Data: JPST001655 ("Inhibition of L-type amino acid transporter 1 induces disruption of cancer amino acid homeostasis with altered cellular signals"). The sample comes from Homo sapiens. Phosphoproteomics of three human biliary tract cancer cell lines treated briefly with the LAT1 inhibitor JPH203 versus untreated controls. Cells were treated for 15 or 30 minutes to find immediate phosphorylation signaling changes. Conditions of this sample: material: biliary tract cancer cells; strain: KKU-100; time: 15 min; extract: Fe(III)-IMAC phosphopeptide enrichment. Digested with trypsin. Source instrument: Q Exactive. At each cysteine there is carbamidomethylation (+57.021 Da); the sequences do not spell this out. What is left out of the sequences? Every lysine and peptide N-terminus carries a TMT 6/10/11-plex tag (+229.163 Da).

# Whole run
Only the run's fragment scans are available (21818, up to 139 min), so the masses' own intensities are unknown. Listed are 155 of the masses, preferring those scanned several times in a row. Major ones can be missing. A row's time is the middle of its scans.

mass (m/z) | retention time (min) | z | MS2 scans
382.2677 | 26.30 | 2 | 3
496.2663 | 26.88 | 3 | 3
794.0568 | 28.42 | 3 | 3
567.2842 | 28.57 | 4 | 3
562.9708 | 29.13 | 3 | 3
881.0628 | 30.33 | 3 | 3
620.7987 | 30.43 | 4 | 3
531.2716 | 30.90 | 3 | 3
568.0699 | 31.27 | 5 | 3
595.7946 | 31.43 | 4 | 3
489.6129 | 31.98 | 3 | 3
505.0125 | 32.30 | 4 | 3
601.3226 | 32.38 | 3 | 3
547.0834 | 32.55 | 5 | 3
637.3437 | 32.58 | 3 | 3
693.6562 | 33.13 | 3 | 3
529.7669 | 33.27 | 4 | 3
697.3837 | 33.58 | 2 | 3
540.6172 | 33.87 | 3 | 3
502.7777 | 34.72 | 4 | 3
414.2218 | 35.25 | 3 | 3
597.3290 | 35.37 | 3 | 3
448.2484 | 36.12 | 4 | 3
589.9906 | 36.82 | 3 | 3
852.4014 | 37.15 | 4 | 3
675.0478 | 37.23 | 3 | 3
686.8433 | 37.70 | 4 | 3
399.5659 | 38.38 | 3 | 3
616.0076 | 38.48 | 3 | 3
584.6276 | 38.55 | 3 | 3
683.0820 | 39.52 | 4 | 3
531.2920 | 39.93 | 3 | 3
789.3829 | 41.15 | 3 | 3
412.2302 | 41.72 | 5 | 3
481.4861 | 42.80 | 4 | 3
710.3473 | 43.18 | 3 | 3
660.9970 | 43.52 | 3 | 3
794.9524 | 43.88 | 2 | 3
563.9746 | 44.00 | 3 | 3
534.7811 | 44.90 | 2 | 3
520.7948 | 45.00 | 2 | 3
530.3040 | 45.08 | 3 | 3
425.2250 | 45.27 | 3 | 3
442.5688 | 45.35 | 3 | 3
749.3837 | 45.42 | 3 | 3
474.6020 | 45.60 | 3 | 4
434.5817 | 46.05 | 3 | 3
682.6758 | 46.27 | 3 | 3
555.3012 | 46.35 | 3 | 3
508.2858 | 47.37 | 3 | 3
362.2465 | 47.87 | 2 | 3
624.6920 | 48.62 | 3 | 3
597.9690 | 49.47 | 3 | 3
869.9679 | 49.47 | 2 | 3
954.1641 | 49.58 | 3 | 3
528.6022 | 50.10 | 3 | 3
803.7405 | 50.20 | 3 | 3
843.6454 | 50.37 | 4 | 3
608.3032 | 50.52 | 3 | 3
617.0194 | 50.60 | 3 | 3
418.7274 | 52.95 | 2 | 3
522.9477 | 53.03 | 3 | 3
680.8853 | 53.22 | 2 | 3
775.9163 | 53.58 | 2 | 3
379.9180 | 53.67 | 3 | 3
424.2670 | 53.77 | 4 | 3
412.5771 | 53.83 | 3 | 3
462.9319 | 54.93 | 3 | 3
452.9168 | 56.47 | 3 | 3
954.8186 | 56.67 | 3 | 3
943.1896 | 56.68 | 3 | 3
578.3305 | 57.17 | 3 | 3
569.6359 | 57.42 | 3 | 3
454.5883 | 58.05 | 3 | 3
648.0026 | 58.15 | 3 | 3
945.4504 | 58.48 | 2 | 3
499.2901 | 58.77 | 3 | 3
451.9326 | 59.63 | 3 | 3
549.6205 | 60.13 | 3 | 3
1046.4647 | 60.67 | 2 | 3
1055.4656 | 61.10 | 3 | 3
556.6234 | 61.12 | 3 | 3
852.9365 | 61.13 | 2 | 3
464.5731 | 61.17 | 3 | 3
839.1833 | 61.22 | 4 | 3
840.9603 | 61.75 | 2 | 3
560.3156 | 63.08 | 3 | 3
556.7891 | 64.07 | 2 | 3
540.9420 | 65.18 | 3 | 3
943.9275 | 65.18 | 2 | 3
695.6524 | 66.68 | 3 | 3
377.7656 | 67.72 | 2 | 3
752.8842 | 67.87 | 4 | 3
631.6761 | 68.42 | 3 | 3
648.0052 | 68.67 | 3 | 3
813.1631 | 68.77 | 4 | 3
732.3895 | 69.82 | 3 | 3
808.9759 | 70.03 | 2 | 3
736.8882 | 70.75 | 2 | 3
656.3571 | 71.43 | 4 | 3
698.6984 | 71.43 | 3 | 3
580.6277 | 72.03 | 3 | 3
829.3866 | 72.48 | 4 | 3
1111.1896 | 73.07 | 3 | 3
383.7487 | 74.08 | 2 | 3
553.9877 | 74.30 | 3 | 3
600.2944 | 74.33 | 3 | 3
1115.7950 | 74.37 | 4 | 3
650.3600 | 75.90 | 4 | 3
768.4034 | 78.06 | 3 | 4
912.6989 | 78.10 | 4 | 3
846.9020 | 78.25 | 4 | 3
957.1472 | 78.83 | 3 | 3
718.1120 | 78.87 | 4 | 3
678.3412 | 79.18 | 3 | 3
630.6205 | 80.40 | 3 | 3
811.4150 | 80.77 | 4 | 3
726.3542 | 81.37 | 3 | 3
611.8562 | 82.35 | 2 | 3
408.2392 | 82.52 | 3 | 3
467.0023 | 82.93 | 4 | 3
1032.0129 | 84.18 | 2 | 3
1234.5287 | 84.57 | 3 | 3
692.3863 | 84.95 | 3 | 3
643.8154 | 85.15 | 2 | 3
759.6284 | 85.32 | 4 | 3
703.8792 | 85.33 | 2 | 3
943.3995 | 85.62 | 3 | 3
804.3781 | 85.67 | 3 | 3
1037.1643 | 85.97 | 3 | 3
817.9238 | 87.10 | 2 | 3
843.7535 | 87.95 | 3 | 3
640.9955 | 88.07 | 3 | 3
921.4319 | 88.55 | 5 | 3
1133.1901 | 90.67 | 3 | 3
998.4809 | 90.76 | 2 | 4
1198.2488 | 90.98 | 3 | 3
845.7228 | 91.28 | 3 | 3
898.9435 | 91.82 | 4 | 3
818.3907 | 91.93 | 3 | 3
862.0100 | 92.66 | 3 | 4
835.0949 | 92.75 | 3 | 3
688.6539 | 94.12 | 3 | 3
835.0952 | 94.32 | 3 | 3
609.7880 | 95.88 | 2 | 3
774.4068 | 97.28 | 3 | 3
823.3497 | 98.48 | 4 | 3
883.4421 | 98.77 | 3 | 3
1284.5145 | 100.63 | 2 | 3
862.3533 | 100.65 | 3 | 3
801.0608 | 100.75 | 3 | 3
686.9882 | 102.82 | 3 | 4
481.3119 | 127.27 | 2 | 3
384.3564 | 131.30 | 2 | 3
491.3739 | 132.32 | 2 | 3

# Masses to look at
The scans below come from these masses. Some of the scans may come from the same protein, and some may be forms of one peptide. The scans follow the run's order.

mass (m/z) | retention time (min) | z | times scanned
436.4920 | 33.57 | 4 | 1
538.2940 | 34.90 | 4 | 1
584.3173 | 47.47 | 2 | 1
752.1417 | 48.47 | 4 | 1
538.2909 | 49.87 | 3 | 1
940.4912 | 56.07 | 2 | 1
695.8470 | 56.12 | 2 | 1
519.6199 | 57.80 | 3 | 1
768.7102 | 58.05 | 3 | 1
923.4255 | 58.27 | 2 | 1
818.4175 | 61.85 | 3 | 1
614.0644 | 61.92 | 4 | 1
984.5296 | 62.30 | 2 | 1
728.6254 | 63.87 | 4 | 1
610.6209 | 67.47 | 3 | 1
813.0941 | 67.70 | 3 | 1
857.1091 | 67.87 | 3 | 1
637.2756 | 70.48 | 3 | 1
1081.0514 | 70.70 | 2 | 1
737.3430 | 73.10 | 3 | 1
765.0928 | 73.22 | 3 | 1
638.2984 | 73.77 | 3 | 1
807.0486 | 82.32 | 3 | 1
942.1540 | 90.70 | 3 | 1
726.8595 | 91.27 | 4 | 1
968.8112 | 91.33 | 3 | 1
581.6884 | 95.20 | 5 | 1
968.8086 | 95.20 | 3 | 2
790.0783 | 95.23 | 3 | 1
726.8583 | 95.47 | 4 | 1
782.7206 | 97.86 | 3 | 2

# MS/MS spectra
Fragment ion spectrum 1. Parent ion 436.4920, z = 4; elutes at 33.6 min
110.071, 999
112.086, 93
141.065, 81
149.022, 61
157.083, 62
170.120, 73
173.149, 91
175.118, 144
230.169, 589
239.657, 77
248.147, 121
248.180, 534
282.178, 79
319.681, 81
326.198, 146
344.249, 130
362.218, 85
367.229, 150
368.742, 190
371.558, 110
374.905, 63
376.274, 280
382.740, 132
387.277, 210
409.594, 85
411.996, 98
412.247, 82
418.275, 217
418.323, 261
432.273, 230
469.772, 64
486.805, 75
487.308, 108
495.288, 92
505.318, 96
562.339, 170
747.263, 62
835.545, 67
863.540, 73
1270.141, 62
What each peak is:
376.274 y1+ +K
505.318 y2+ +E
367.229 b1+ +H
495.288 b2+ +Q
248.147 b2++
326.198 b3++ +R
382.740 b4++ +I
487.308 y2-H2O+
411.996 prec-H3PO4++++
110.071 imm H
112.086 imm R-NH3
230.169 intact tag
412.247 prec-H3PO4++++ iso1
Best match: HQRIHT(+79.97)REK, probability 65%; alternatively RHQLVHT(+79.97)GEK, probability 20%; alternatively another sequence or form, probability 15%
The evidence is split between these peptides.

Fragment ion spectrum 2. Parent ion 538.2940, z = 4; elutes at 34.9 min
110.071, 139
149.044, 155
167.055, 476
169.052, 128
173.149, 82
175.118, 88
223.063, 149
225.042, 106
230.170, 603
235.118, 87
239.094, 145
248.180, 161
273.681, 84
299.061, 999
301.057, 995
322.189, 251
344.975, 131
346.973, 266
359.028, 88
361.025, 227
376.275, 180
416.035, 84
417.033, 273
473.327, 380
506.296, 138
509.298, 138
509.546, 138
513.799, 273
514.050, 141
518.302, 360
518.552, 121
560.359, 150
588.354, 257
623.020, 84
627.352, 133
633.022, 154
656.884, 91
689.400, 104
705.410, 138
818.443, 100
What each peak is:
376.275 y1+ +K
473.327 y2+ +P
560.359 y3+ +S
689.400 y4+ +E
818.443 y5+ +E
588.354 y6++ +K
656.884 y7++ +H
705.410 y8++ +P
322.189 b4-H3PO4++
513.799 prec-H3PO4++++
110.071 imm H
230.170 intact tag
514.050 prec-H3PO4++++ iso1
Best match: RTSS(+79.97)PHKEESPK, probability 80%; alternatively RTS(+79.97)SPHKEESPK, probability 10%; alternatively RT(+79.97)SSPHKEESPK, probability 10%
Positional isomers that this scan does not fully resolve.
Protein: Poly(A) polymerase alpha (PAPOLA, P51003)

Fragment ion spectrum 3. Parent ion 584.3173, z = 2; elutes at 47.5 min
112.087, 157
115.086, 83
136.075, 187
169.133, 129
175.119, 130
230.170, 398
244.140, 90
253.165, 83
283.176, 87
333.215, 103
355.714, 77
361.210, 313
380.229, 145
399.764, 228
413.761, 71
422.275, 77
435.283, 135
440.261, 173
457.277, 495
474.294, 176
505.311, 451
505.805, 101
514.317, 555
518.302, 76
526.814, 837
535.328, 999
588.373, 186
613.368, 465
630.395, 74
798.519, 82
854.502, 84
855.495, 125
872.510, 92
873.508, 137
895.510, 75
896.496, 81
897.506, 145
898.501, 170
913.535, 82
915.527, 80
What each peak is:
175.119 y1+ +R
361.210 b1+ +M
474.294 b2+ +L
630.395 b3+ +R
413.761 b5++ +PV
244.140 y2-H3PO4+
440.261 y4-H3PO4+
613.368 b3-NH3+
355.714 b4-NH3++
333.215 a1+
535.328 prec-H3PO4++
112.087 imm R-NH3
230.170 intact tag
Best match: MLRPVS(+79.97)R, probability 99%
Protein: F-actin-uncapping protein LRRC16A (CARMIL1, Q5VZK9)

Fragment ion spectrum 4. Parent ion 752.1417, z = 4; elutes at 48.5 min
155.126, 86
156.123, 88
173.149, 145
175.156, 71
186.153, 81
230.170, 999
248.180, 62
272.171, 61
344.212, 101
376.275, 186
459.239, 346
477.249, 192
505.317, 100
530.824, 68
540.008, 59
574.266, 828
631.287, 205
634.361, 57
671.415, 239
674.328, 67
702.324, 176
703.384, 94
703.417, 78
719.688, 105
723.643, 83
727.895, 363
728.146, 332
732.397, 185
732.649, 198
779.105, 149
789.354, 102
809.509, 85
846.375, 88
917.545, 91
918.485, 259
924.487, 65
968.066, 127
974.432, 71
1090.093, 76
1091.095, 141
What each peak is:
376.275 y1+ +K
505.317 y2+ +E
634.361 y3+ +E
344.212 b1+ +N
459.239 b2+ +D
703.384 y4-H3PO4+
530.824 y5-H3PO4++
809.509 y8-H3PO4++
917.545 y10-H3PO4++
968.066 y11-H3PO4++
230.170 intact tag
Best match: NDNGASGQTSESIKKS(+79.97)EEK, probability 85%; alternatively another sequence or form, probability 15%
Protein: SAFB-like transcription modulator (SLTM, Q9NWH9)

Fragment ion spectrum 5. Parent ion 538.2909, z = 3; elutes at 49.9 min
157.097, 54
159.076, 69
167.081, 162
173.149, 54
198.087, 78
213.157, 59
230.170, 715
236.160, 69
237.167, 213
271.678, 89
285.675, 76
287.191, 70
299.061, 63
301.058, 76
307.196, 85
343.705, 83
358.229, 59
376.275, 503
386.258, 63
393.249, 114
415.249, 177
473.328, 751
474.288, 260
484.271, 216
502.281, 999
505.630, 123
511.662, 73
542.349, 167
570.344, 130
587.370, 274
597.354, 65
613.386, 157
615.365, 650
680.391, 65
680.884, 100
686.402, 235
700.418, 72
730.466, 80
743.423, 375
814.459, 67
What each peak is:
376.275 y1+ +K
473.328 y2+ +P
237.167 y2++
287.191 b1+ +G
358.229 b2+ +A
415.249 b3+ +G
502.281 b4+ +S
615.365 b5+ +I
686.402 b6+ +A
743.423 b7+ +G
814.459 b8+ +A
542.349 y3-H3PO4+
271.678 y3-H3PO4++
613.386 y4-H3PO4+
307.196 y4-H3PO4++
700.418 y5-H3PO4+
484.271 b4-H2O+
597.354 b5-H2O+
474.288 a4+
587.370 a5+
159.076 int(AS)
230.170 intact tag
Best match: GAGSIAGASAS(+79.97)PK as its M+1 isotope, probability 99%
Protein: Desmoplakin (DSP, P15924)

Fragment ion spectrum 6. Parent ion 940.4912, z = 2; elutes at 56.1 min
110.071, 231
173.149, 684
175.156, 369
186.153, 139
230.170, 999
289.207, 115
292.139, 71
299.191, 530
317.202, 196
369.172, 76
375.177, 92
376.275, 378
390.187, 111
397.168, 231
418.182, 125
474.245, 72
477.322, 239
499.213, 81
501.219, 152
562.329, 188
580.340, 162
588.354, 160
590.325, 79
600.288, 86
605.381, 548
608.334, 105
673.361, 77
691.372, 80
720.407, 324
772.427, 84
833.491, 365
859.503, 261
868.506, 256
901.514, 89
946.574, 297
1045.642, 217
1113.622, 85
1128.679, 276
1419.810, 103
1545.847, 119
What each peak is:
376.275 y1+ +K
477.322 y2+ +T
605.381 y3+ +Q
720.407 y4+ +D
833.491 y5+ +L
946.574 y6+ +I
1045.642 y7+ +V
397.168 b1+ +S(+79.97)
588.354 y3-NH3+
1128.679 y8-CH4SO+
1419.810 y11-CH4SO+
590.325 b4-H3PO4+
369.172 a1+
292.139 int(PGH)
110.071 imm H
230.170 intact tag
Best match: S(+79.97)PGHM(+15.99)VILDQTK, probability 99%
Protein: SAFB-like transcription modulator (SLTM, Q9NWH9)

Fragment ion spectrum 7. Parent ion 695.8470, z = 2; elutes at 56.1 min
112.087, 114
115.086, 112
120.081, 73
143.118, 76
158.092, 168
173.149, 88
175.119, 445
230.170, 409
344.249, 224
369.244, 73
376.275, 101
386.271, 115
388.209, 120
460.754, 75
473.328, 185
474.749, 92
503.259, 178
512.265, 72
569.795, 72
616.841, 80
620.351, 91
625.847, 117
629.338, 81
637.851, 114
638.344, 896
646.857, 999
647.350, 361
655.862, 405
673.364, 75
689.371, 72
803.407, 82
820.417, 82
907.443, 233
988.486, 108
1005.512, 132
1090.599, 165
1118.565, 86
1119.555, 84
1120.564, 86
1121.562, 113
What each peak is:
175.119 y1+ +R
620.351 y5+
386.271 b1+ +R
158.092 y1-NH3+
689.371 y6-H3PO4+
907.443 y8-H3PO4+
673.364 b4-H3PO4+
820.417 b5-H3PO4+
474.749 b6-H3PO4++
1005.512 b7-H3PO4+
503.259 b7-H3PO4++
646.857 prec-H3PO4++
112.087 imm R-NH3
120.081 imm F
230.170 intact tag
Best match: RSMS(+79.97)FQGIR, probability 98%
Protein: Desmoplakin (DSP, P15924)

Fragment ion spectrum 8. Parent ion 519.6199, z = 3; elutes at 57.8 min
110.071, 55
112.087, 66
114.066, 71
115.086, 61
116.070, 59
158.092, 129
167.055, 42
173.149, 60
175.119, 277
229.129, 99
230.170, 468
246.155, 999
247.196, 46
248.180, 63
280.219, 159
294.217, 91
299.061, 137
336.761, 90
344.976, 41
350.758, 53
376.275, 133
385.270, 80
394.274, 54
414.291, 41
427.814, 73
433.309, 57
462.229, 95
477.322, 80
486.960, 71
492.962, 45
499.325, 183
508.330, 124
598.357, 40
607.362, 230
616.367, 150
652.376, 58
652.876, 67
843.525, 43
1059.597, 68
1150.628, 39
What each peak is:
175.119 y1+ +R
246.155 y2+ +A
462.229 y4+ +TD
294.217 b1++ +K
350.758 b2++ +L
158.092 y1-NH3+
229.129 y2-NH3+
385.270 b3-H3PO4++
499.325 b5-H3PO4++
607.362 b7-H3PO4++
486.960 prec-H3PO4+++
112.087 imm R-NH3
230.170 intact tag
Best match: KLS(+79.97)LDTDAR, probability 98%
Protein: SAFB-like transcription modulator (SLTM, Q9NWH9)

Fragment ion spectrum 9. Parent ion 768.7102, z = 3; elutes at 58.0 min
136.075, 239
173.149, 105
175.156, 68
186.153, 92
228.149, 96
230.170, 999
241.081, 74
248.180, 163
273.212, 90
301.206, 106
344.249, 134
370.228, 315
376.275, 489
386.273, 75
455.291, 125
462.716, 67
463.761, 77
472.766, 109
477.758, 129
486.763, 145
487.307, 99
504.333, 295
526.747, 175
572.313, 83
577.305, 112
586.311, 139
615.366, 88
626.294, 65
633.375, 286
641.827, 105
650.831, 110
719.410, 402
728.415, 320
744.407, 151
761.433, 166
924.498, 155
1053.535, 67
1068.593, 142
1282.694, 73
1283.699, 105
What each peak is:
376.275 y1+ +K
504.333 y2+ +Q
633.375 y3+ +E
761.433 y4+ +Q
924.498 y5+ +Y
1053.535 y6+ +E
386.273 b1+ +R
462.716 b5++
526.747 b6++ +Q
626.294 b8++ +AQ
487.307 y2-NH3+
615.366 y3-H2O+
744.407 y4-NH3+
455.291 b2-H3PO4+
228.149 b2-H3PO4++
477.758 b6-H3PO4++
577.305 b8-H3PO4++
641.827 b9-H3PO4++
136.075 imm Y
230.170 intact tag
Best match: RS(+79.97)WGQQAQEYQEQK, probability 99%
Protein: F-actin-uncapping protein LRRC16A (CARMIL1, Q5VZK9)

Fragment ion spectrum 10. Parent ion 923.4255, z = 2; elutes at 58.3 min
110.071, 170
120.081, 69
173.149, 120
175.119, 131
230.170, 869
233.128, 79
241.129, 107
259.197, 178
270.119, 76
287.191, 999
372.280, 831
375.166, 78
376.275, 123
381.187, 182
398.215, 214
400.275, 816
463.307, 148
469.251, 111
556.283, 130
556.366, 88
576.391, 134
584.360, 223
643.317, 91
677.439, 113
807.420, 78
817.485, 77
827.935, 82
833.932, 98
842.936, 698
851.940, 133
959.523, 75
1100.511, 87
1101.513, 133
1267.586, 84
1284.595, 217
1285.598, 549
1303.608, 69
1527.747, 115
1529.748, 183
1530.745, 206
What each peak is:
175.119 y1+ +R
287.191 b1+ +G
400.275 b2+ +L
584.360 b4+ +PS
398.215 y4-H3PO4+
469.251 y5-H3PO4+
556.283 y6-H3PO4+
643.317 y7-H3PO4+
259.197 a1+
372.280 a2+
556.366 a4+
375.166 int(PYN)
230.170 intact tag
Best match: GLPSPYNM(+15.99)SSAPGS(+79.97)R, probability 98%
Protein: Desmoplakin (DSP, P15924)

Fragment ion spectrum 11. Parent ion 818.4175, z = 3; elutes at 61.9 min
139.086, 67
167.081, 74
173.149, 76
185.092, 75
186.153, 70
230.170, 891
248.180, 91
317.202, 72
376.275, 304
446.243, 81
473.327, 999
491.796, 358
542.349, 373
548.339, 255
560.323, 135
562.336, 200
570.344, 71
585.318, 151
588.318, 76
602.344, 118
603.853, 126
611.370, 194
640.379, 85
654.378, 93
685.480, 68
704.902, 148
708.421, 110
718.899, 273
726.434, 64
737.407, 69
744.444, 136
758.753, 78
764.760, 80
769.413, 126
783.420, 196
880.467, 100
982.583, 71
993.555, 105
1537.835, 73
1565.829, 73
What each peak is:
376.275 y1+ +K
473.327 y2+ +P
317.202 b1+ +S
446.243 b2+ +E
602.344 b3+ +R
562.336 b8++
542.349 y3-H3PO4+
726.434 y5-H3PO4+
585.318 b3-NH3+
880.467 b6-NH3+
993.555 b7-NH3+
1565.829 b12-CH4SO+
230.170 intact tag
Best match: SERPPTILM(+15.99)TEEPSS(+79.97)PK, probability 50%; alternatively SERPPTILM(+15.99)T(+79.97)EEPSSPK, probability 45%; alternatively SERPPTILM(+15.99)TEEPS(+79.97)SPK, probability 5%
Positional isomers that this scan does not fully resolve.
Protein: F-actin-uncapping protein LRRC16A (CARMIL1, Q5VZK9)

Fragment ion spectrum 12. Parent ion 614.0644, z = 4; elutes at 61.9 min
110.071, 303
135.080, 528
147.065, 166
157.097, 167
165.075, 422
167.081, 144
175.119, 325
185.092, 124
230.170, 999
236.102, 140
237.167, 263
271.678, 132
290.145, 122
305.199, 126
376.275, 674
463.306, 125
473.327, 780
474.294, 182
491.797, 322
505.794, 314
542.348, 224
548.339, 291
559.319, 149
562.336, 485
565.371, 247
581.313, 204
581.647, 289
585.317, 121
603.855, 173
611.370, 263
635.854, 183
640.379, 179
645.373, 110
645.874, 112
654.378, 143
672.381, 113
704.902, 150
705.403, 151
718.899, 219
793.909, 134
What each peak is:
376.275 y1+ +K
473.327 y2+ +P
237.167 y2++
505.794 b7++
562.336 b8++ +L
635.854 b9++ +M(+15.99)
542.348 y3-H3PO4+
271.678 y3-H3PO4++
585.317 b3-NH3+
230.170 intact tag
Best match: SERPPTILM(+15.99)TEEPSS(+79.97)PK, probability 90%
Protein: F-actin-uncapping protein LRRC16A (CARMIL1, Q5VZK9)

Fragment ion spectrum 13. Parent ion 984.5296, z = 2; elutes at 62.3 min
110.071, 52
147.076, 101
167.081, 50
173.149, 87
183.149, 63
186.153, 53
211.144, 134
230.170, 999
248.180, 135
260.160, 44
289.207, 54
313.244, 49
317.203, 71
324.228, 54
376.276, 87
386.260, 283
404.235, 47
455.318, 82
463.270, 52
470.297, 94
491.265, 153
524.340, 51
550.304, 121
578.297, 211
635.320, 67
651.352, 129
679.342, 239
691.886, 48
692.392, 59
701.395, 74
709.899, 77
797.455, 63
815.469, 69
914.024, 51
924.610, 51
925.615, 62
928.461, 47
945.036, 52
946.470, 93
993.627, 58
What each peak is:
147.076 y1+ +Q
260.160 y2+ +L
470.297 y4+ +PL
924.610 y6+ +PK
317.203 b1+ +S
404.235 b2+ +S
491.265 b3+ +S
578.297 b4+ +S
679.342 b5+ +T
993.627 y7-H3PO4+
946.470 b8-H3PO4+
289.207 a1+
463.270 a3+
550.304 a4+
651.352 a5+
324.228 int(PLL)
230.170 intact tag
Best match: SSSSTPTS(+79.97)PKPLLQ, probability 95%
Protein: F-actin-uncapping protein LRRC16A (CARMIL1, Q5VZK9)

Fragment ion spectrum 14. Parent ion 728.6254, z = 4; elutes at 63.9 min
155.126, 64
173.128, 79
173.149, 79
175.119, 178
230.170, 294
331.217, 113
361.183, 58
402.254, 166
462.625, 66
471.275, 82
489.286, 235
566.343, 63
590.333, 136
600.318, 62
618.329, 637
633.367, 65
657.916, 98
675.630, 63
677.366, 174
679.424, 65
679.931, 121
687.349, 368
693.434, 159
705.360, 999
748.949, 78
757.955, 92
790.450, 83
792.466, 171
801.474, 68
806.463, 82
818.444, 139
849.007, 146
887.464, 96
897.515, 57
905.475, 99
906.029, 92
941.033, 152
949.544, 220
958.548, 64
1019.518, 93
What each peak is:
175.119 y1+ +R
361.183 y3+ +GE
331.217 b1+ +T
402.254 b2+ +A
489.286 b3+ +S
618.329 b4+ +E
705.360 b5+ +S
818.444 b6+ +I
905.475 b7+ +S
1019.518 b8+ +N
657.916 y8-H3PO4++
693.434 y9-H3PO4++
757.955 y10-H3PO4++
471.275 b3-H2O+
600.318 b4-H2O+
687.349 b5-H2O+
887.464 b7-H2O+
590.333 a4+
677.366 a5+
790.450 a6+
230.170 intact tag
Best match: TASESISNLS(+79.97)EAGS(+79.97)IKKGER, probability 95%; alternatively TASESIS(+79.97)NLSEAGS(+79.97)IKKGER, probability 5%
Positional isomers that this scan does not fully resolve.
Protein: CAP-Gly domain-containing linker protein 1 (CLIP1, P30622)

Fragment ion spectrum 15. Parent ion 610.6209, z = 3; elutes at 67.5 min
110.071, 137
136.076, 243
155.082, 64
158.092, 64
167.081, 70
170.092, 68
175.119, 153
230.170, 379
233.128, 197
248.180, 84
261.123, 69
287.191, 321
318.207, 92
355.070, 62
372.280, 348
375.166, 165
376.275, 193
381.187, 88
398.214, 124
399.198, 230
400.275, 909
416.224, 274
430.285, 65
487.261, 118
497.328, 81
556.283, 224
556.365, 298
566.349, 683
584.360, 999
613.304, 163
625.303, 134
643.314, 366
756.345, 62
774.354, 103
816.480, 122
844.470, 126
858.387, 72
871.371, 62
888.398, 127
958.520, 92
Relative to scan 10, this peptide measures about 16.00 Da lighter. The peaks in common include scan 10's b1+, b2+, b4+ and y1+.
What each peak is:
175.119 y1+ +R
416.224 y4+ +PGS
487.261 y5+ +A
287.191 b1+ +G
400.275 b2+ +L
497.328 b3+ +P
584.360 b4+ +S
844.470 b6+ +PY
958.520 b7+ +N
158.092 y1-NH3+
398.214 y4-H2O+
399.198 y4-NH3+
556.283 y6-H3PO4+
643.314 y7-H3PO4+
774.354 y8-H3PO4+
888.398 y9-H3PO4+
566.349 b4-H2O+
372.280 a2+
556.365 a4+
816.480 a6+
155.082 int(PG)
233.128 int(PY-CO)
261.123 int(PY)
375.166 int(PYN)
136.076 imm Y
230.170 intact tag
Best match: GLPSPYNMSS(+79.97)APGSR, probability 95%
Protein: Desmoplakin (DSP, P15924)

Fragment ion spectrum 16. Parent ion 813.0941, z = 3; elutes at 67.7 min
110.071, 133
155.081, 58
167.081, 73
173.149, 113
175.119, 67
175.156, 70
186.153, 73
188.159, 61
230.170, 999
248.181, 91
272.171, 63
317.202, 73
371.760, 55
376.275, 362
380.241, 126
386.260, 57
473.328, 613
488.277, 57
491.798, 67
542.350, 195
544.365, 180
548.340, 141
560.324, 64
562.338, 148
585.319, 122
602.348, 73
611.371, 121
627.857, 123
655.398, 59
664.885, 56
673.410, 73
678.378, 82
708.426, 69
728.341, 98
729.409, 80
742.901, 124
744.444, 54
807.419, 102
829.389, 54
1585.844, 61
Compared with scan 12, the neutral mass is about 15.97 Da lighter. Recurring here: that scan's b8++, y1+ and y2+. Shifted by that mass, divided by the ion's charge: scan 12's b9++ to 627.857.
What each peak is:
376.275 y1+ +K
473.328 y2+ +P
317.202 b1+ +S
602.348 b3+ +ER
562.338 b8++
627.857 b9++ +M
678.378 b10++ +T
742.901 b11++ +E
807.419 b12++ +E
542.350 y3-H3PO4+
585.319 b3-NH3+
230.170 intact tag
Best match: SERPPTILMTEEPSS(+79.97)PK, probability 90%; alternatively SERPPTILMTEEPS(+79.97)SPK, probability 5%
Positional isomers that this scan does not fully resolve.
Protein: F-actin-uncapping protein LRRC16A (CARMIL1, Q5VZK9)

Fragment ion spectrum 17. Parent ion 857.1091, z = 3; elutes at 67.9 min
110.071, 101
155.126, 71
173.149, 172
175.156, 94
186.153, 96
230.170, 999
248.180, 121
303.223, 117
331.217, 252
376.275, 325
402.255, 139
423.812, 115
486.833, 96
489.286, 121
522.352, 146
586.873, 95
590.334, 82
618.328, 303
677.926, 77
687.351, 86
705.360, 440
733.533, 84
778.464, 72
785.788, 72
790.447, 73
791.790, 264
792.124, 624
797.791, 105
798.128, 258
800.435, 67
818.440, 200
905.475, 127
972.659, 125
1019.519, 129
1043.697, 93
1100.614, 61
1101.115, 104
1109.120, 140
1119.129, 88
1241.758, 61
Against scan 14, the neutral mass is about 342.17 Da lighter. The peaks in common include scan 14's b1+, b2+, b3+, b4+, b5+, b6+, b7+ and b8+.
What each peak is:
376.275 y1+ +K
733.533 y2+ +K
423.812 y3++ +I
331.217 b1+ +T
402.255 b2+ +A
489.286 b3+ +S
618.328 b4+ +E
705.360 b5+ +S
818.440 b6+ +I
905.475 b7+ +S
1019.519 b8+ +N
972.659 y5-H3PO4+
486.833 y5-H3PO4++
1043.697 y6-H3PO4+
522.352 y6-H3PO4++
586.873 y7-H3PO4++
687.351 b5-H2O+
800.435 b6-H2O+
303.223 a1+
590.334 a4+
790.447 a6+
230.170 intact tag
Best match: TASESISNLS(+79.97)EAGS(+79.97)IKK, probability 99%
Protein: CAP-Gly domain-containing linker protein 1 (CLIP1, P30622)

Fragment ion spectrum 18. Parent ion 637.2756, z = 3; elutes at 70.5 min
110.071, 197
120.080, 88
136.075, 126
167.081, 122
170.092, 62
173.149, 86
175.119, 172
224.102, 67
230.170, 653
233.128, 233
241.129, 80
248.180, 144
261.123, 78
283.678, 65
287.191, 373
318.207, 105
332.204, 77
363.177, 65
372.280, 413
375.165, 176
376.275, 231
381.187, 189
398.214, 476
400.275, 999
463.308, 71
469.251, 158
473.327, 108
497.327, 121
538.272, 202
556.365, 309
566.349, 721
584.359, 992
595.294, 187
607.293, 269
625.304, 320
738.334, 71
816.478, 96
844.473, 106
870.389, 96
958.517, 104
Against scan 15, the neutral mass is about 79.96 Da heavier. Recurring here: that scan's b1+, b2+, b3+, b4+, b6+, b7+ and y1+.
What each peak is:
175.119 y1+ +R
287.191 b1+ +G
400.275 b2+ +L
497.327 b3+ +P
584.359 b4+ +S
844.473 b6+ +PY
958.517 b7+ +N
398.214 y4-H3PO4+
469.251 y5-H3PO4+
566.349 b4-H2O+
372.280 a2+
556.365 a4+
816.478 a6+
233.128 int(PY-CO)
261.123 int(PY)
375.165 int(PYN)
136.075 imm Y
230.170 intact tag
Best match: GLPSPYNMS(+79.97)SAPGS(+79.97)R, probability 50%; alternatively GLPSPYNMSS(+79.97)APGS(+79.97)R, probability 45%
Positional isomers that this scan does not fully resolve.
Protein: Desmoplakin (DSP, P15924)

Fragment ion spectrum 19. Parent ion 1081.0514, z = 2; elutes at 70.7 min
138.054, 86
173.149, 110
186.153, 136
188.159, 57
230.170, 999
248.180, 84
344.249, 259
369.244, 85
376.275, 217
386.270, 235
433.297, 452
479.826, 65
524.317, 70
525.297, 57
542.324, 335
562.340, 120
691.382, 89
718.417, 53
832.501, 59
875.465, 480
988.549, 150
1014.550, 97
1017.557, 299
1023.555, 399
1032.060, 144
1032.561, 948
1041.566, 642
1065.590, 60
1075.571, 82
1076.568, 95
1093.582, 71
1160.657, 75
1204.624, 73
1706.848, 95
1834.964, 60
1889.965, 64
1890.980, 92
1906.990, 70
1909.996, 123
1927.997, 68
What each peak is:
376.275 y1+ +K
433.297 y2+ +G
562.340 y3+ +E
691.382 y4+ +E
875.465 y6+ +PS
988.549 y7+ +L
1204.624 y9+ +SE
386.270 b1+ +R
542.324 b3-H3PO4+
1075.571 b8-H3PO4+
1032.060 prec-H3PO4++
230.170 intact tag
1076.568 b8-H3PO4+ iso1
Best match: RSS(+79.97)GFISELPSEEGK, probability 65%; alternatively RS(+79.97)SGFISELPSEEGK, probability 35%
Positional isomers that this scan does not fully resolve.
Protein: F-actin-uncapping protein LRRC16A (CARMIL1, Q5VZK9)

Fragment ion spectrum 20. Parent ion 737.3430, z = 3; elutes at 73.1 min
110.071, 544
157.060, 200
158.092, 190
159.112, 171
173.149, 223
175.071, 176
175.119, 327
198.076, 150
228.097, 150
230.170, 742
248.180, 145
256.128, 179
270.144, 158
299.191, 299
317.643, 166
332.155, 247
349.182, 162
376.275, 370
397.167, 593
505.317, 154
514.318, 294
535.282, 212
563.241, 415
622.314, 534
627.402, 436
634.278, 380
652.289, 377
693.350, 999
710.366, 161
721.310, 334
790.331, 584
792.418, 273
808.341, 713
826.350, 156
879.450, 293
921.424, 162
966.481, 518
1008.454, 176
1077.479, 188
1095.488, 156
What each peak is:
175.119 y1+ +R
349.182 y3+ +SS
535.282 y5+ +SV
622.314 y6+ +S
693.350 y7+ +A
792.418 y8+ +V
879.450 y9+ +S
966.481 y10+ +S
397.167 b1+ +S(+79.97)
652.289 b4+ +PSA
826.350 b6+ +SS
158.092 y1-NH3+
332.155 y3-NH3+
563.241 b3-H2O+
634.278 b4-H2O+
721.310 b5-H2O+
808.341 b6-H2O+
921.424 b7-H2O+
1008.454 b8-H2O+
1095.488 b9-H2O+
157.060 int(SS-H2O)
175.071 int(SS)
256.128 int(PSA)
230.170 intact tag
Best match: S(+79.97)PSASSLSSMSSVASSVSSR, probability 99%
Protein: CAP-Gly domain-containing linker protein 1 (CLIP1, P30622)

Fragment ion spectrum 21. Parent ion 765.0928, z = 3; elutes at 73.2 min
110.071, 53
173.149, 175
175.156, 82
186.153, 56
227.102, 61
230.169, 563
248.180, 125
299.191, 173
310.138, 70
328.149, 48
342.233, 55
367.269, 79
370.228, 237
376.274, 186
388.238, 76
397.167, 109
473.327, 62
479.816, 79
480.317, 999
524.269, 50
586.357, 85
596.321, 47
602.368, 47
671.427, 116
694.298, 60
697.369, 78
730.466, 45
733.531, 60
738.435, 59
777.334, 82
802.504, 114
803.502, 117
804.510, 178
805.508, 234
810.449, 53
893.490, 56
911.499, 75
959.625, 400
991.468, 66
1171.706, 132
What each peak is:
376.274 y1+ +K
733.531 y2+ +K
367.269 y2++
959.625 y4+ +PE
480.317 y4++
1171.706 y6+ +PD
586.357 y6++
397.167 b1+ +S(+79.97)
694.298 b4+ +APE
370.228 b2-H3PO4+
596.321 b4-H3PO4+
697.369 b5-H3PO4+
777.334 b5-H2O+
810.449 b6-H3PO4+
911.499 b7-H3PO4+
991.468 b7-H2O+
227.102 int(PE)
310.138 int(PDP)
328.149 int(PET)
230.169 intact tag
Best match: S(+79.97)APETLTLPDPEKK, probability 99%
Protein: Cytoplasmic phosphatidylinositol transfer protein 1 (PITPNC1, Q9UKF7)

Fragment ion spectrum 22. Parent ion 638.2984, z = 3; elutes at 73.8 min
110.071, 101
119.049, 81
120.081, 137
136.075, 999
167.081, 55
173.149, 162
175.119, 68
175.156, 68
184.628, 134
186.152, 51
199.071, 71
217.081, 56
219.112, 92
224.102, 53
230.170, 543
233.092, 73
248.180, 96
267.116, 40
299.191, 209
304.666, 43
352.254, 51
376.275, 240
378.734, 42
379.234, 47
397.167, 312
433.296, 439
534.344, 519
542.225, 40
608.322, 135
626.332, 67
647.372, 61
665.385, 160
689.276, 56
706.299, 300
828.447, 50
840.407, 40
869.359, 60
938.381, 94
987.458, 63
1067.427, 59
What each peak is:
376.275 y1+ +K
433.296 y2+ +G
534.344 y3+ +T
665.385 y4+ +M
828.447 y5+ +Y
397.167 b1+ +S(+79.97)
706.299 b4+ +PPD
869.359 b5+ +Y
647.372 y4-H2O+
608.322 b4-H3PO4+
938.381 b6-H2O+
987.458 b7-H3PO4+
1067.427 b7-H2O+
199.071 int(SE-H2O)
217.081 int(SE)
689.276 int(PPDYSE)
136.075 imm Y
230.170 intact tag
Best match: S(+79.97)PPDYSEYMTGK, probability 99%
Protein: Transcriptional repressor protein YY1 (YY1, P25490)

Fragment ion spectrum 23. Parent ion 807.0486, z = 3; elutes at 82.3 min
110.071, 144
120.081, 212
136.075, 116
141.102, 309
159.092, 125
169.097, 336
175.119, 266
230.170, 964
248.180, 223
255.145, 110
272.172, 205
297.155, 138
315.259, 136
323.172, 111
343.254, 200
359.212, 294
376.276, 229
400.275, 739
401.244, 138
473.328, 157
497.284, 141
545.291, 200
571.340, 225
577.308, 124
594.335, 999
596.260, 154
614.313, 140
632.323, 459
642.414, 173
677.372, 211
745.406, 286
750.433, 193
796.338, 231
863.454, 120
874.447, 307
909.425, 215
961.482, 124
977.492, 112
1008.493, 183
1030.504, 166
What each peak is:
175.119 y1+ +R
272.172 y2+ +P
497.284 y4+ +PQ
594.335 y5+ +P
359.212 b1+ +E
545.291 b2+ +W
632.323 b3+ +S
745.406 b4+ +L
874.447 b5+ +E
961.482 b6+ +S
255.145 y2-NH3+
577.308 y5-NH3+
677.372 y6-H3PO4+
863.454 y7-H3PO4+
977.492 y8-H3PO4+
614.313 b3-H2O+
1030.504 b7-H2O+
141.102 int(PA-CO)
169.097 int(PA)
297.155 int(PAQ)
323.172 int(PPQ)
159.092 imm W
230.170 intact tag
Best match: EWSLESSPAQNWT(+79.97)PPQPR, probability 99%
Protein: ADP-ribosylation factor GTPase-activating protein 1 (ARFGAP1, Q8N6T3)

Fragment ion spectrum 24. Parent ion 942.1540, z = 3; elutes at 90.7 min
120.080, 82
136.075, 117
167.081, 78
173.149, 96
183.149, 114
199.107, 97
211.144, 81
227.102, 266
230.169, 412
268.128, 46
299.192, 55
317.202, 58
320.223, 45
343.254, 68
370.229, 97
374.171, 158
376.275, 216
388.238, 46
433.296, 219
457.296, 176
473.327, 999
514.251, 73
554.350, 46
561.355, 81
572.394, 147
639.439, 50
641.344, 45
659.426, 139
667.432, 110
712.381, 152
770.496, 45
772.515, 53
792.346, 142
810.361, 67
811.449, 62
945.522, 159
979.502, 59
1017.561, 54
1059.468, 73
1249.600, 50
What each peak is:
376.275 y1+ +K
473.327 y2+ +P
572.394 y3+ +V
659.426 y4+ +S
772.515 y5+ +L
317.202 b1+ +S
388.238 b2+ +A
810.361 b6+
370.229 b2-H2O+
641.344 b5-H3PO4+
712.381 b6-H3PO4+
792.346 b6-H2O+
457.296 a3+
183.149 int(PL-CO)
199.107 int(TP)
211.144 int(PL)
227.102 int(PE)
374.171 int(PEF)
514.251 int(PLSTD)
120.080 imm F
230.169 intact tag
Best match: SAPS(+79.97)SAPSTPLSTDAPEFLSVPK, probability 75%; alternatively SAPSS(+79.97)APSTPLSTDAPEFLSVPK, probability 10%
Positional isomers that this scan does not fully resolve.
Protein: Cytoplasmic phosphatidylinositol transfer protein 1 (PITPNC1, Q9UKF7)

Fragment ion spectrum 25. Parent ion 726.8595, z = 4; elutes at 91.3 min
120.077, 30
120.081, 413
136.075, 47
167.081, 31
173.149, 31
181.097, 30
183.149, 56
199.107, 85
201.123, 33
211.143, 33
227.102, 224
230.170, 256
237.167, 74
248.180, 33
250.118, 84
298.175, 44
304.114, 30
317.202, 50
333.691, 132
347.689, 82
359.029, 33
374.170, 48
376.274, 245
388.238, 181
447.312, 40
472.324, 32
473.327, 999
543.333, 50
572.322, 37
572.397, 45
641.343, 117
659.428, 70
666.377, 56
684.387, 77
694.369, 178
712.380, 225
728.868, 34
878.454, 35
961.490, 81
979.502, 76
What each peak is:
376.274 y1+ +K
473.327 y2+ +P
237.167 y2++
572.397 y3+ +V
659.428 y4+ +S
666.377 y10++
317.202 b1+ +S
388.238 b2+ +A
572.322 b4+ +PS
641.343 b5-H3PO4+
712.380 b6-H3PO4+
183.149 int(PL-CO)
199.107 int(PE-CO)
201.123 int(LS)
211.143 int(PL)
227.102 int(PE)
298.175 int(PLS)
304.114 int(STD)
374.170 int(PEF)
120.081 imm F
230.170 intact tag
Best match: SAPSS(+79.97)APST(+79.97)PLSTDAPEFLSVPK, probability 45%; alternatively SAPSS(+79.97)APS(+79.97)TPLSTDAPEFLSVPK, probability 10%; alternatively SAPSS(+79.97)APSTPLS(+79.97)TDAPEFLSVPK, probability 10%; alternatively SAPSS(+79.97)APSTPLST(+79.97)DAPEFLSVPK, probability 5%; alternatively another sequence or form, probability 30%
Positional isomers that this scan does not fully resolve.
Protein: Cytoplasmic phosphatidylinositol transfer protein 1 (PITPNC1, Q9UKF7), if the peptide is right

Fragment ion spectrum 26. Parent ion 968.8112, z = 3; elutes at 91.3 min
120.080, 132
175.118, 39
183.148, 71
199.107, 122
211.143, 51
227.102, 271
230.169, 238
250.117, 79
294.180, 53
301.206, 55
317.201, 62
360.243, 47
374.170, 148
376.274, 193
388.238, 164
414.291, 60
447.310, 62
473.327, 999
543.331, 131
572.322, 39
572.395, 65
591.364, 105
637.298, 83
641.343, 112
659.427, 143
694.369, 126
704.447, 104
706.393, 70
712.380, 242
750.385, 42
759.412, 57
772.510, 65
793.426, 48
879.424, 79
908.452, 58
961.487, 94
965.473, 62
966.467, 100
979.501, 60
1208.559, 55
What each peak is:
376.274 y1+ +K
473.327 y2+ +P
572.395 y3+ +V
659.427 y4+ +S
772.510 y5+ +L
317.201 b1+ +S
388.238 b2+ +A
572.322 b4+ +PS
641.343 b5-H3PO4+
712.380 b6-H3PO4+
360.243 a2+
183.148 int(PL-CO)
199.107 int(PE-CO)
211.143 int(PL)
227.102 int(PE)
374.170 int(PEF)
120.080 imm F
230.169 intact tag
Best match: SAPSS(+79.97)APST(+79.97)PLSTDAPEFLSVPK, probability 40%; alternatively SAPSS(+79.97)APS(+79.97)TPLSTDAPEFLSVPK, probability 15%; alternatively SAPSS(+79.97)APSTPLS(+79.97)TDAPEFLSVPK, probability 10%; alternatively SAPSSAPS(+79.97)T(+79.97)PLSTDAPEFLSVPK, probability 5%; alternatively another sequence or form, probability 30%
Positional isomers that this scan does not fully resolve.
Protein: Cytoplasmic phosphatidylinositol transfer protein 1 (PITPNC1, Q9UKF7), if the peptide is right

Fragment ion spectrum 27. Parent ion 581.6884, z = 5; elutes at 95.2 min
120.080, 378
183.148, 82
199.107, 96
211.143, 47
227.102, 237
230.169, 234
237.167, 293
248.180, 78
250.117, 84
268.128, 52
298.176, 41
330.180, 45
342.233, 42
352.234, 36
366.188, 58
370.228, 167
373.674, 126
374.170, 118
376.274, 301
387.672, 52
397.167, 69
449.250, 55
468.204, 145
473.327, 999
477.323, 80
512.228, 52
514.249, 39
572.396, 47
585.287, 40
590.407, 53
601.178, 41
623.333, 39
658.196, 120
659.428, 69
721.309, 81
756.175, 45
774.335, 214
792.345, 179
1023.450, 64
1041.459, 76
What each peak is:
376.274 y1+ +K
473.327 y2+ +P
237.167 y2++
572.396 y3+ +V
659.428 y4+ +S
397.167 b1+ +S(+79.97)
468.204 b2+ +A
370.228 b2-H3PO4+
721.309 b5-H3PO4+
792.345 b6-H3PO4+
183.148 int(PL-CO)
199.107 int(TP)
211.143 int(PL)
227.102 int(PE)
298.176 int(PLS)
374.170 int(PEF)
514.249 int(PLSTD)
585.287 int(PLSTDA)
120.080 imm F
230.169 intact tag
Best match: S(+79.97)APSS(+79.97)APSTPLSTDAPEFLSVPK, probability 40%; alternatively S(+79.97)APS(+79.97)SAPSTPLSTDAPEFLSVPK, probability 40%; alternatively S(+79.97)APSSAPST(+79.97)PLSTDAPEFLSVPK, probability 5%; alternatively another sequence or form, probability 15%
Positional isomers that this scan does not fully resolve.
Protein: Cytoplasmic phosphatidylinositol transfer protein 1 (PITPNC1, Q9UKF7)

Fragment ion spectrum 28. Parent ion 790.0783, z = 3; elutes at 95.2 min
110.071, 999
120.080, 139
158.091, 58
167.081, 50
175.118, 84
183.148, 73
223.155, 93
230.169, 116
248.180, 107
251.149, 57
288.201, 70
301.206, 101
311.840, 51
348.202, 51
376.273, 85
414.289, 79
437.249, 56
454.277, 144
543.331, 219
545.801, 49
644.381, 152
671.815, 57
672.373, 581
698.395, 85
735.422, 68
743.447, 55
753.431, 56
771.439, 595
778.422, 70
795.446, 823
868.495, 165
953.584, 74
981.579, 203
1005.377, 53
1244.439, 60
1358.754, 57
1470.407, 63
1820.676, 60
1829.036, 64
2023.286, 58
What each peak is:
175.118 y1+ +R
288.201 y2+ +L
301.206 b1+ +A
414.289 b2+ +L
543.331 b3+ +E
672.373 b4+ +E
771.439 b5+ +V
868.495 b6+ +P
981.579 b7+ +I
158.091 y1-NH3+
454.277 y4-H3PO4+
698.395 y6-H3PO4+
795.446 y7-H3PO4+
753.431 b5-H2O+
644.381 a4+
743.447 a5+
953.584 a7+
223.155 int(IH-CO)
251.149 int(IH)
348.202 int(PIH)
110.071 imm H
120.080 imm F
230.169 intact tag
Best match: ALEEVPIHIEDPPFPS(+79.97)LR, probability 99%
Protein: F-actin-uncapping protein LRRC16A (CARMIL1, Q5VZK9)

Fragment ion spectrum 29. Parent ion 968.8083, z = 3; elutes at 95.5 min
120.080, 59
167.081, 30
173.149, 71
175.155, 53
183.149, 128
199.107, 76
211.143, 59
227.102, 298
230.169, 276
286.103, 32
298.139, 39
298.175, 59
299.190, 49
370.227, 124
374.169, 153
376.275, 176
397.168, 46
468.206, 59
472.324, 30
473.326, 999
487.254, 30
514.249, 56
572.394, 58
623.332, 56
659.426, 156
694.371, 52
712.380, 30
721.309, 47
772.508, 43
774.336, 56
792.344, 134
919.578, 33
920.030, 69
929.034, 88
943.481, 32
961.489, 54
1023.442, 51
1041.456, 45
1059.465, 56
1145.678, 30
What each peak is:
376.275 y1+ +K
473.326 y2+ +P
572.394 y3+ +V
659.426 y4+ +S
772.508 y5+ +L
919.578 y6+ +F
1145.678 y8+ +PE
397.168 b1+ +S(+79.97)
468.206 b2+ +A
370.227 b2-H3PO4+
721.309 b5-H2O+
712.380 b6-H3PO4+
792.344 b6-H2O+
183.149 int(PL-CO)
199.107 int(PE-CO)
211.143 int(PL)
227.102 int(PE)
298.139 int(APE)
298.175 int(PLS)
374.169 int(PEF)
487.254 int(PEFL)
514.249 int(PLSTD)
120.080 imm F
230.169 intact tag
Best match: S(+79.97)APSSAPST(+79.97)PLSTDAPEFLSVPK, probability 45%; alternatively S(+79.97)APSSAPS(+79.97)TPLSTDAPEFLSVPK, probability 10%; alternatively S(+79.97)APSSAPSTPLS(+79.97)TDAPEFLSVPK, probability 10%; alternatively S(+79.97)APSS(+79.97)APSTPLSTDAPEFLSVPK, probability 10%; alternatively another sequence or form, probability 25%
Positional isomers that this scan does not fully resolve.
Protein: Cytoplasmic phosphatidylinositol transfer protein 1 (PITPNC1, Q9UKF7), if the peptide is right

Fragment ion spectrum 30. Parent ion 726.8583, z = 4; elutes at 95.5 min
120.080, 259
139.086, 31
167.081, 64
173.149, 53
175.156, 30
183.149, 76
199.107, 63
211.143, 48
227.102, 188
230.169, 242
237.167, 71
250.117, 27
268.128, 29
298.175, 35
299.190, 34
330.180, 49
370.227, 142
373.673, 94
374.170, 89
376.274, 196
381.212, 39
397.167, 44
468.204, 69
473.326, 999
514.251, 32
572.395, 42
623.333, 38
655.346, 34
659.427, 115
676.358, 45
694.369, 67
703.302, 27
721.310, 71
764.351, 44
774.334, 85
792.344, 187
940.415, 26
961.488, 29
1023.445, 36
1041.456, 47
What each peak is:
376.274 y1+ +K
473.326 y2+ +P
237.167 y2++
572.395 y3+ +V
659.427 y4+ +S
397.167 b1+ +S(+79.97)
468.204 b2+ +A
370.227 b2-H3PO4+
721.310 b5-H3PO4+
792.344 b6-H3PO4+
183.149 int(PL-CO)
199.107 int(TP)
211.143 int(PL)
227.102 int(PE)
298.175 int(PLS)
374.170 int(PEF)
514.251 int(PLSTD)
120.080 imm F
230.169 intact tag
Best match: S(+79.97)APSS(+79.97)APSTPLSTDAPEFLSVPK, probability 45%; alternatively S(+79.97)APS(+79.97)SAPSTPLSTDAPEFLSVPK, probability 35%; alternatively S(+79.97)APSSAPST(+79.97)PLSTDAPEFLSVPK, probability 5%; alternatively another sequence or form, probability 15%
Positional isomers that this scan does not fully resolve.
Protein: Cytoplasmic phosphatidylinositol transfer protein 1 (PITPNC1, Q9UKF7)

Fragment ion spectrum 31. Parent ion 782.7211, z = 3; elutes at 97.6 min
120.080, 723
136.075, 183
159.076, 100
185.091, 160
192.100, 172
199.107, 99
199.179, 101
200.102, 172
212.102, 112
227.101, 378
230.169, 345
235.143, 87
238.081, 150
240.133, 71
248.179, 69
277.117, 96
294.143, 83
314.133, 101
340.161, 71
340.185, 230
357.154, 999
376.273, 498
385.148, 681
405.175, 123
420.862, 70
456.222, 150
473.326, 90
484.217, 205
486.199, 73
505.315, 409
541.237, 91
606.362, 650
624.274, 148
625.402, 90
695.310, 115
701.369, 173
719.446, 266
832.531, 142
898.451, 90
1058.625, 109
What each peak is: none
Best match: unassigned

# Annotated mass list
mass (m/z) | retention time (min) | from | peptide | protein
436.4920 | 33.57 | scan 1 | HQRIHT(+79.97)REK (uncertain) | -
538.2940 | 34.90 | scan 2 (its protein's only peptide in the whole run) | RTSS(+79.97)PHKEESPK (site uncertain) | PAPOLA (rests on one peptide)
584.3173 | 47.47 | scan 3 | MLRPVS(+79.97)R | CARMIL1
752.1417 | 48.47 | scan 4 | NDNGASGQTSESIKKS(+79.97)EEK | SLTM
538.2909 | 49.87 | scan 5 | GAGSIAGASAS(+79.97)PK as its M+1 isotope | DSP
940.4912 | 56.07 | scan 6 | S(+79.97)PGHM(+15.99)VILDQTK | SLTM
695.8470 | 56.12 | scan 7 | RSMS(+79.97)FQGIR | DSP
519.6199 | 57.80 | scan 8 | KLS(+79.97)LDTDAR | SLTM
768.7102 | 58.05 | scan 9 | RS(+79.97)WGQQAQEYQEQK | CARMIL1
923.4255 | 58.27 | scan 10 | GLPSPYNM(+15.99)SSAPGS(+79.97)R | DSP
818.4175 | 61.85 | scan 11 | SERPPTILM(+15.99)TEEPSS(+79.97)PK (site uncertain) | CARMIL1
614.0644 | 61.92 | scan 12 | SERPPTILM(+15.99)TEEPSS(+79.97)PK | CARMIL1
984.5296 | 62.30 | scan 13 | SSSSTPTS(+79.97)PKPLLQ | CARMIL1
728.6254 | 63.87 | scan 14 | TASESISNLS(+79.97)EAGS(+79.97)IKKGER (site uncertain) | CLIP1
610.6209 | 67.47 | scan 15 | GLPSPYNMSS(+79.97)APGSR | DSP
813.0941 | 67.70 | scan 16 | SERPPTILMTEEPSS(+79.97)PK (site uncertain) | CARMIL1
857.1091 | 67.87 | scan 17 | TASESISNLS(+79.97)EAGS(+79.97)IKK | CLIP1
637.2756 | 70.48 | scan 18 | GLPSPYNMS(+79.97)SAPGS(+79.97)R (site uncertain) | DSP
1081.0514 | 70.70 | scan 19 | RSS(+79.97)GFISELPSEEGK (site uncertain) | CARMIL1
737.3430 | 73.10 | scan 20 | S(+79.97)PSASSLSSMSSVASSVSSR | CLIP1
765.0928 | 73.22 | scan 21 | S(+79.97)APETLTLPDPEKK | PITPNC1
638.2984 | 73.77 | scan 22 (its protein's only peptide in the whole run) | S(+79.97)PPDYSEYMTGK | YY1 (rests on one peptide)
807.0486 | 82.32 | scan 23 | EWSLESSPAQNWT(+79.97)PPQPR | ARFGAP1
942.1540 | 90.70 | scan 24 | SAPS(+79.97)SAPSTPLSTDAPEFLSVPK (site uncertain) | PITPNC1
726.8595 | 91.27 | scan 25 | SAPSS(+79.97)APST(+79.97)PLSTDAPEFLSVPK (only a guess) | PITPNC1, if the peptide is right
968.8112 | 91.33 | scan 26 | SAPSS(+79.97)APST(+79.97)PLSTDAPEFLSVPK (only a guess) | PITPNC1, if the peptide is right
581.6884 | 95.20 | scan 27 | S(+79.97)APSS(+79.97)APSTPLSTDAPEFLSVPK (site uncertain) | PITPNC1
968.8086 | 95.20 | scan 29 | S(+79.97)APSSAPST(+79.97)PLSTDAPEFLSVPK (only a guess) | PITPNC1, if the peptide is right
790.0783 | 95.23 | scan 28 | ALEEVPIHIEDPPFPS(+79.97)LR | CARMIL1
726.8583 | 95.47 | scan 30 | S(+79.97)APSS(+79.97)APSTPLSTDAPEFLSVPK (site uncertain) | PITPNC1
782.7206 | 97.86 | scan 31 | not assigned | -

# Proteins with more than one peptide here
- Scans 3, 9, 11, 12, 13, 16, 19 and 28: 6 peptides of F-actin-uncapping protein LRRC16A (CARMIL1, Q5VZK9). These scans cover residues 928-934, 945-962, 966-980, 1080-1096, 1247-1260 and 1330-1343 of its 1371 residues.
- Scans 4, 6 and 8: 3 peptides of SAFB-like transcription modulator (SLTM, Q9NWH9). These scans cover residues 528-546, 553-564 and 746-754 of its 1034 residues.
- Scans 5, 7, 10, 15 and 18: 3 peptides of Desmoplakin (DSP, P15924). These scans cover residues 2014-2026, 2206-2214 and 2812-2826 of its 2871 residues.
- Scans 14, 17 and 20: 3 peptides of CAP-Gly domain-containing linker protein 1 (CLIP1, P30622). These scans cover residues 191-210 and 310-329 of its 1438 residues.
- Scans 21, 24, 27 and 30: 2 peptides of Cytoplasmic phosphatidylinositol transfer protein 1 (PITPNC1, Q9UKF7). These scans cover residues 270-292 and 299-312 of its 332 residues. Scans 25, 26 and 29 may belong here too.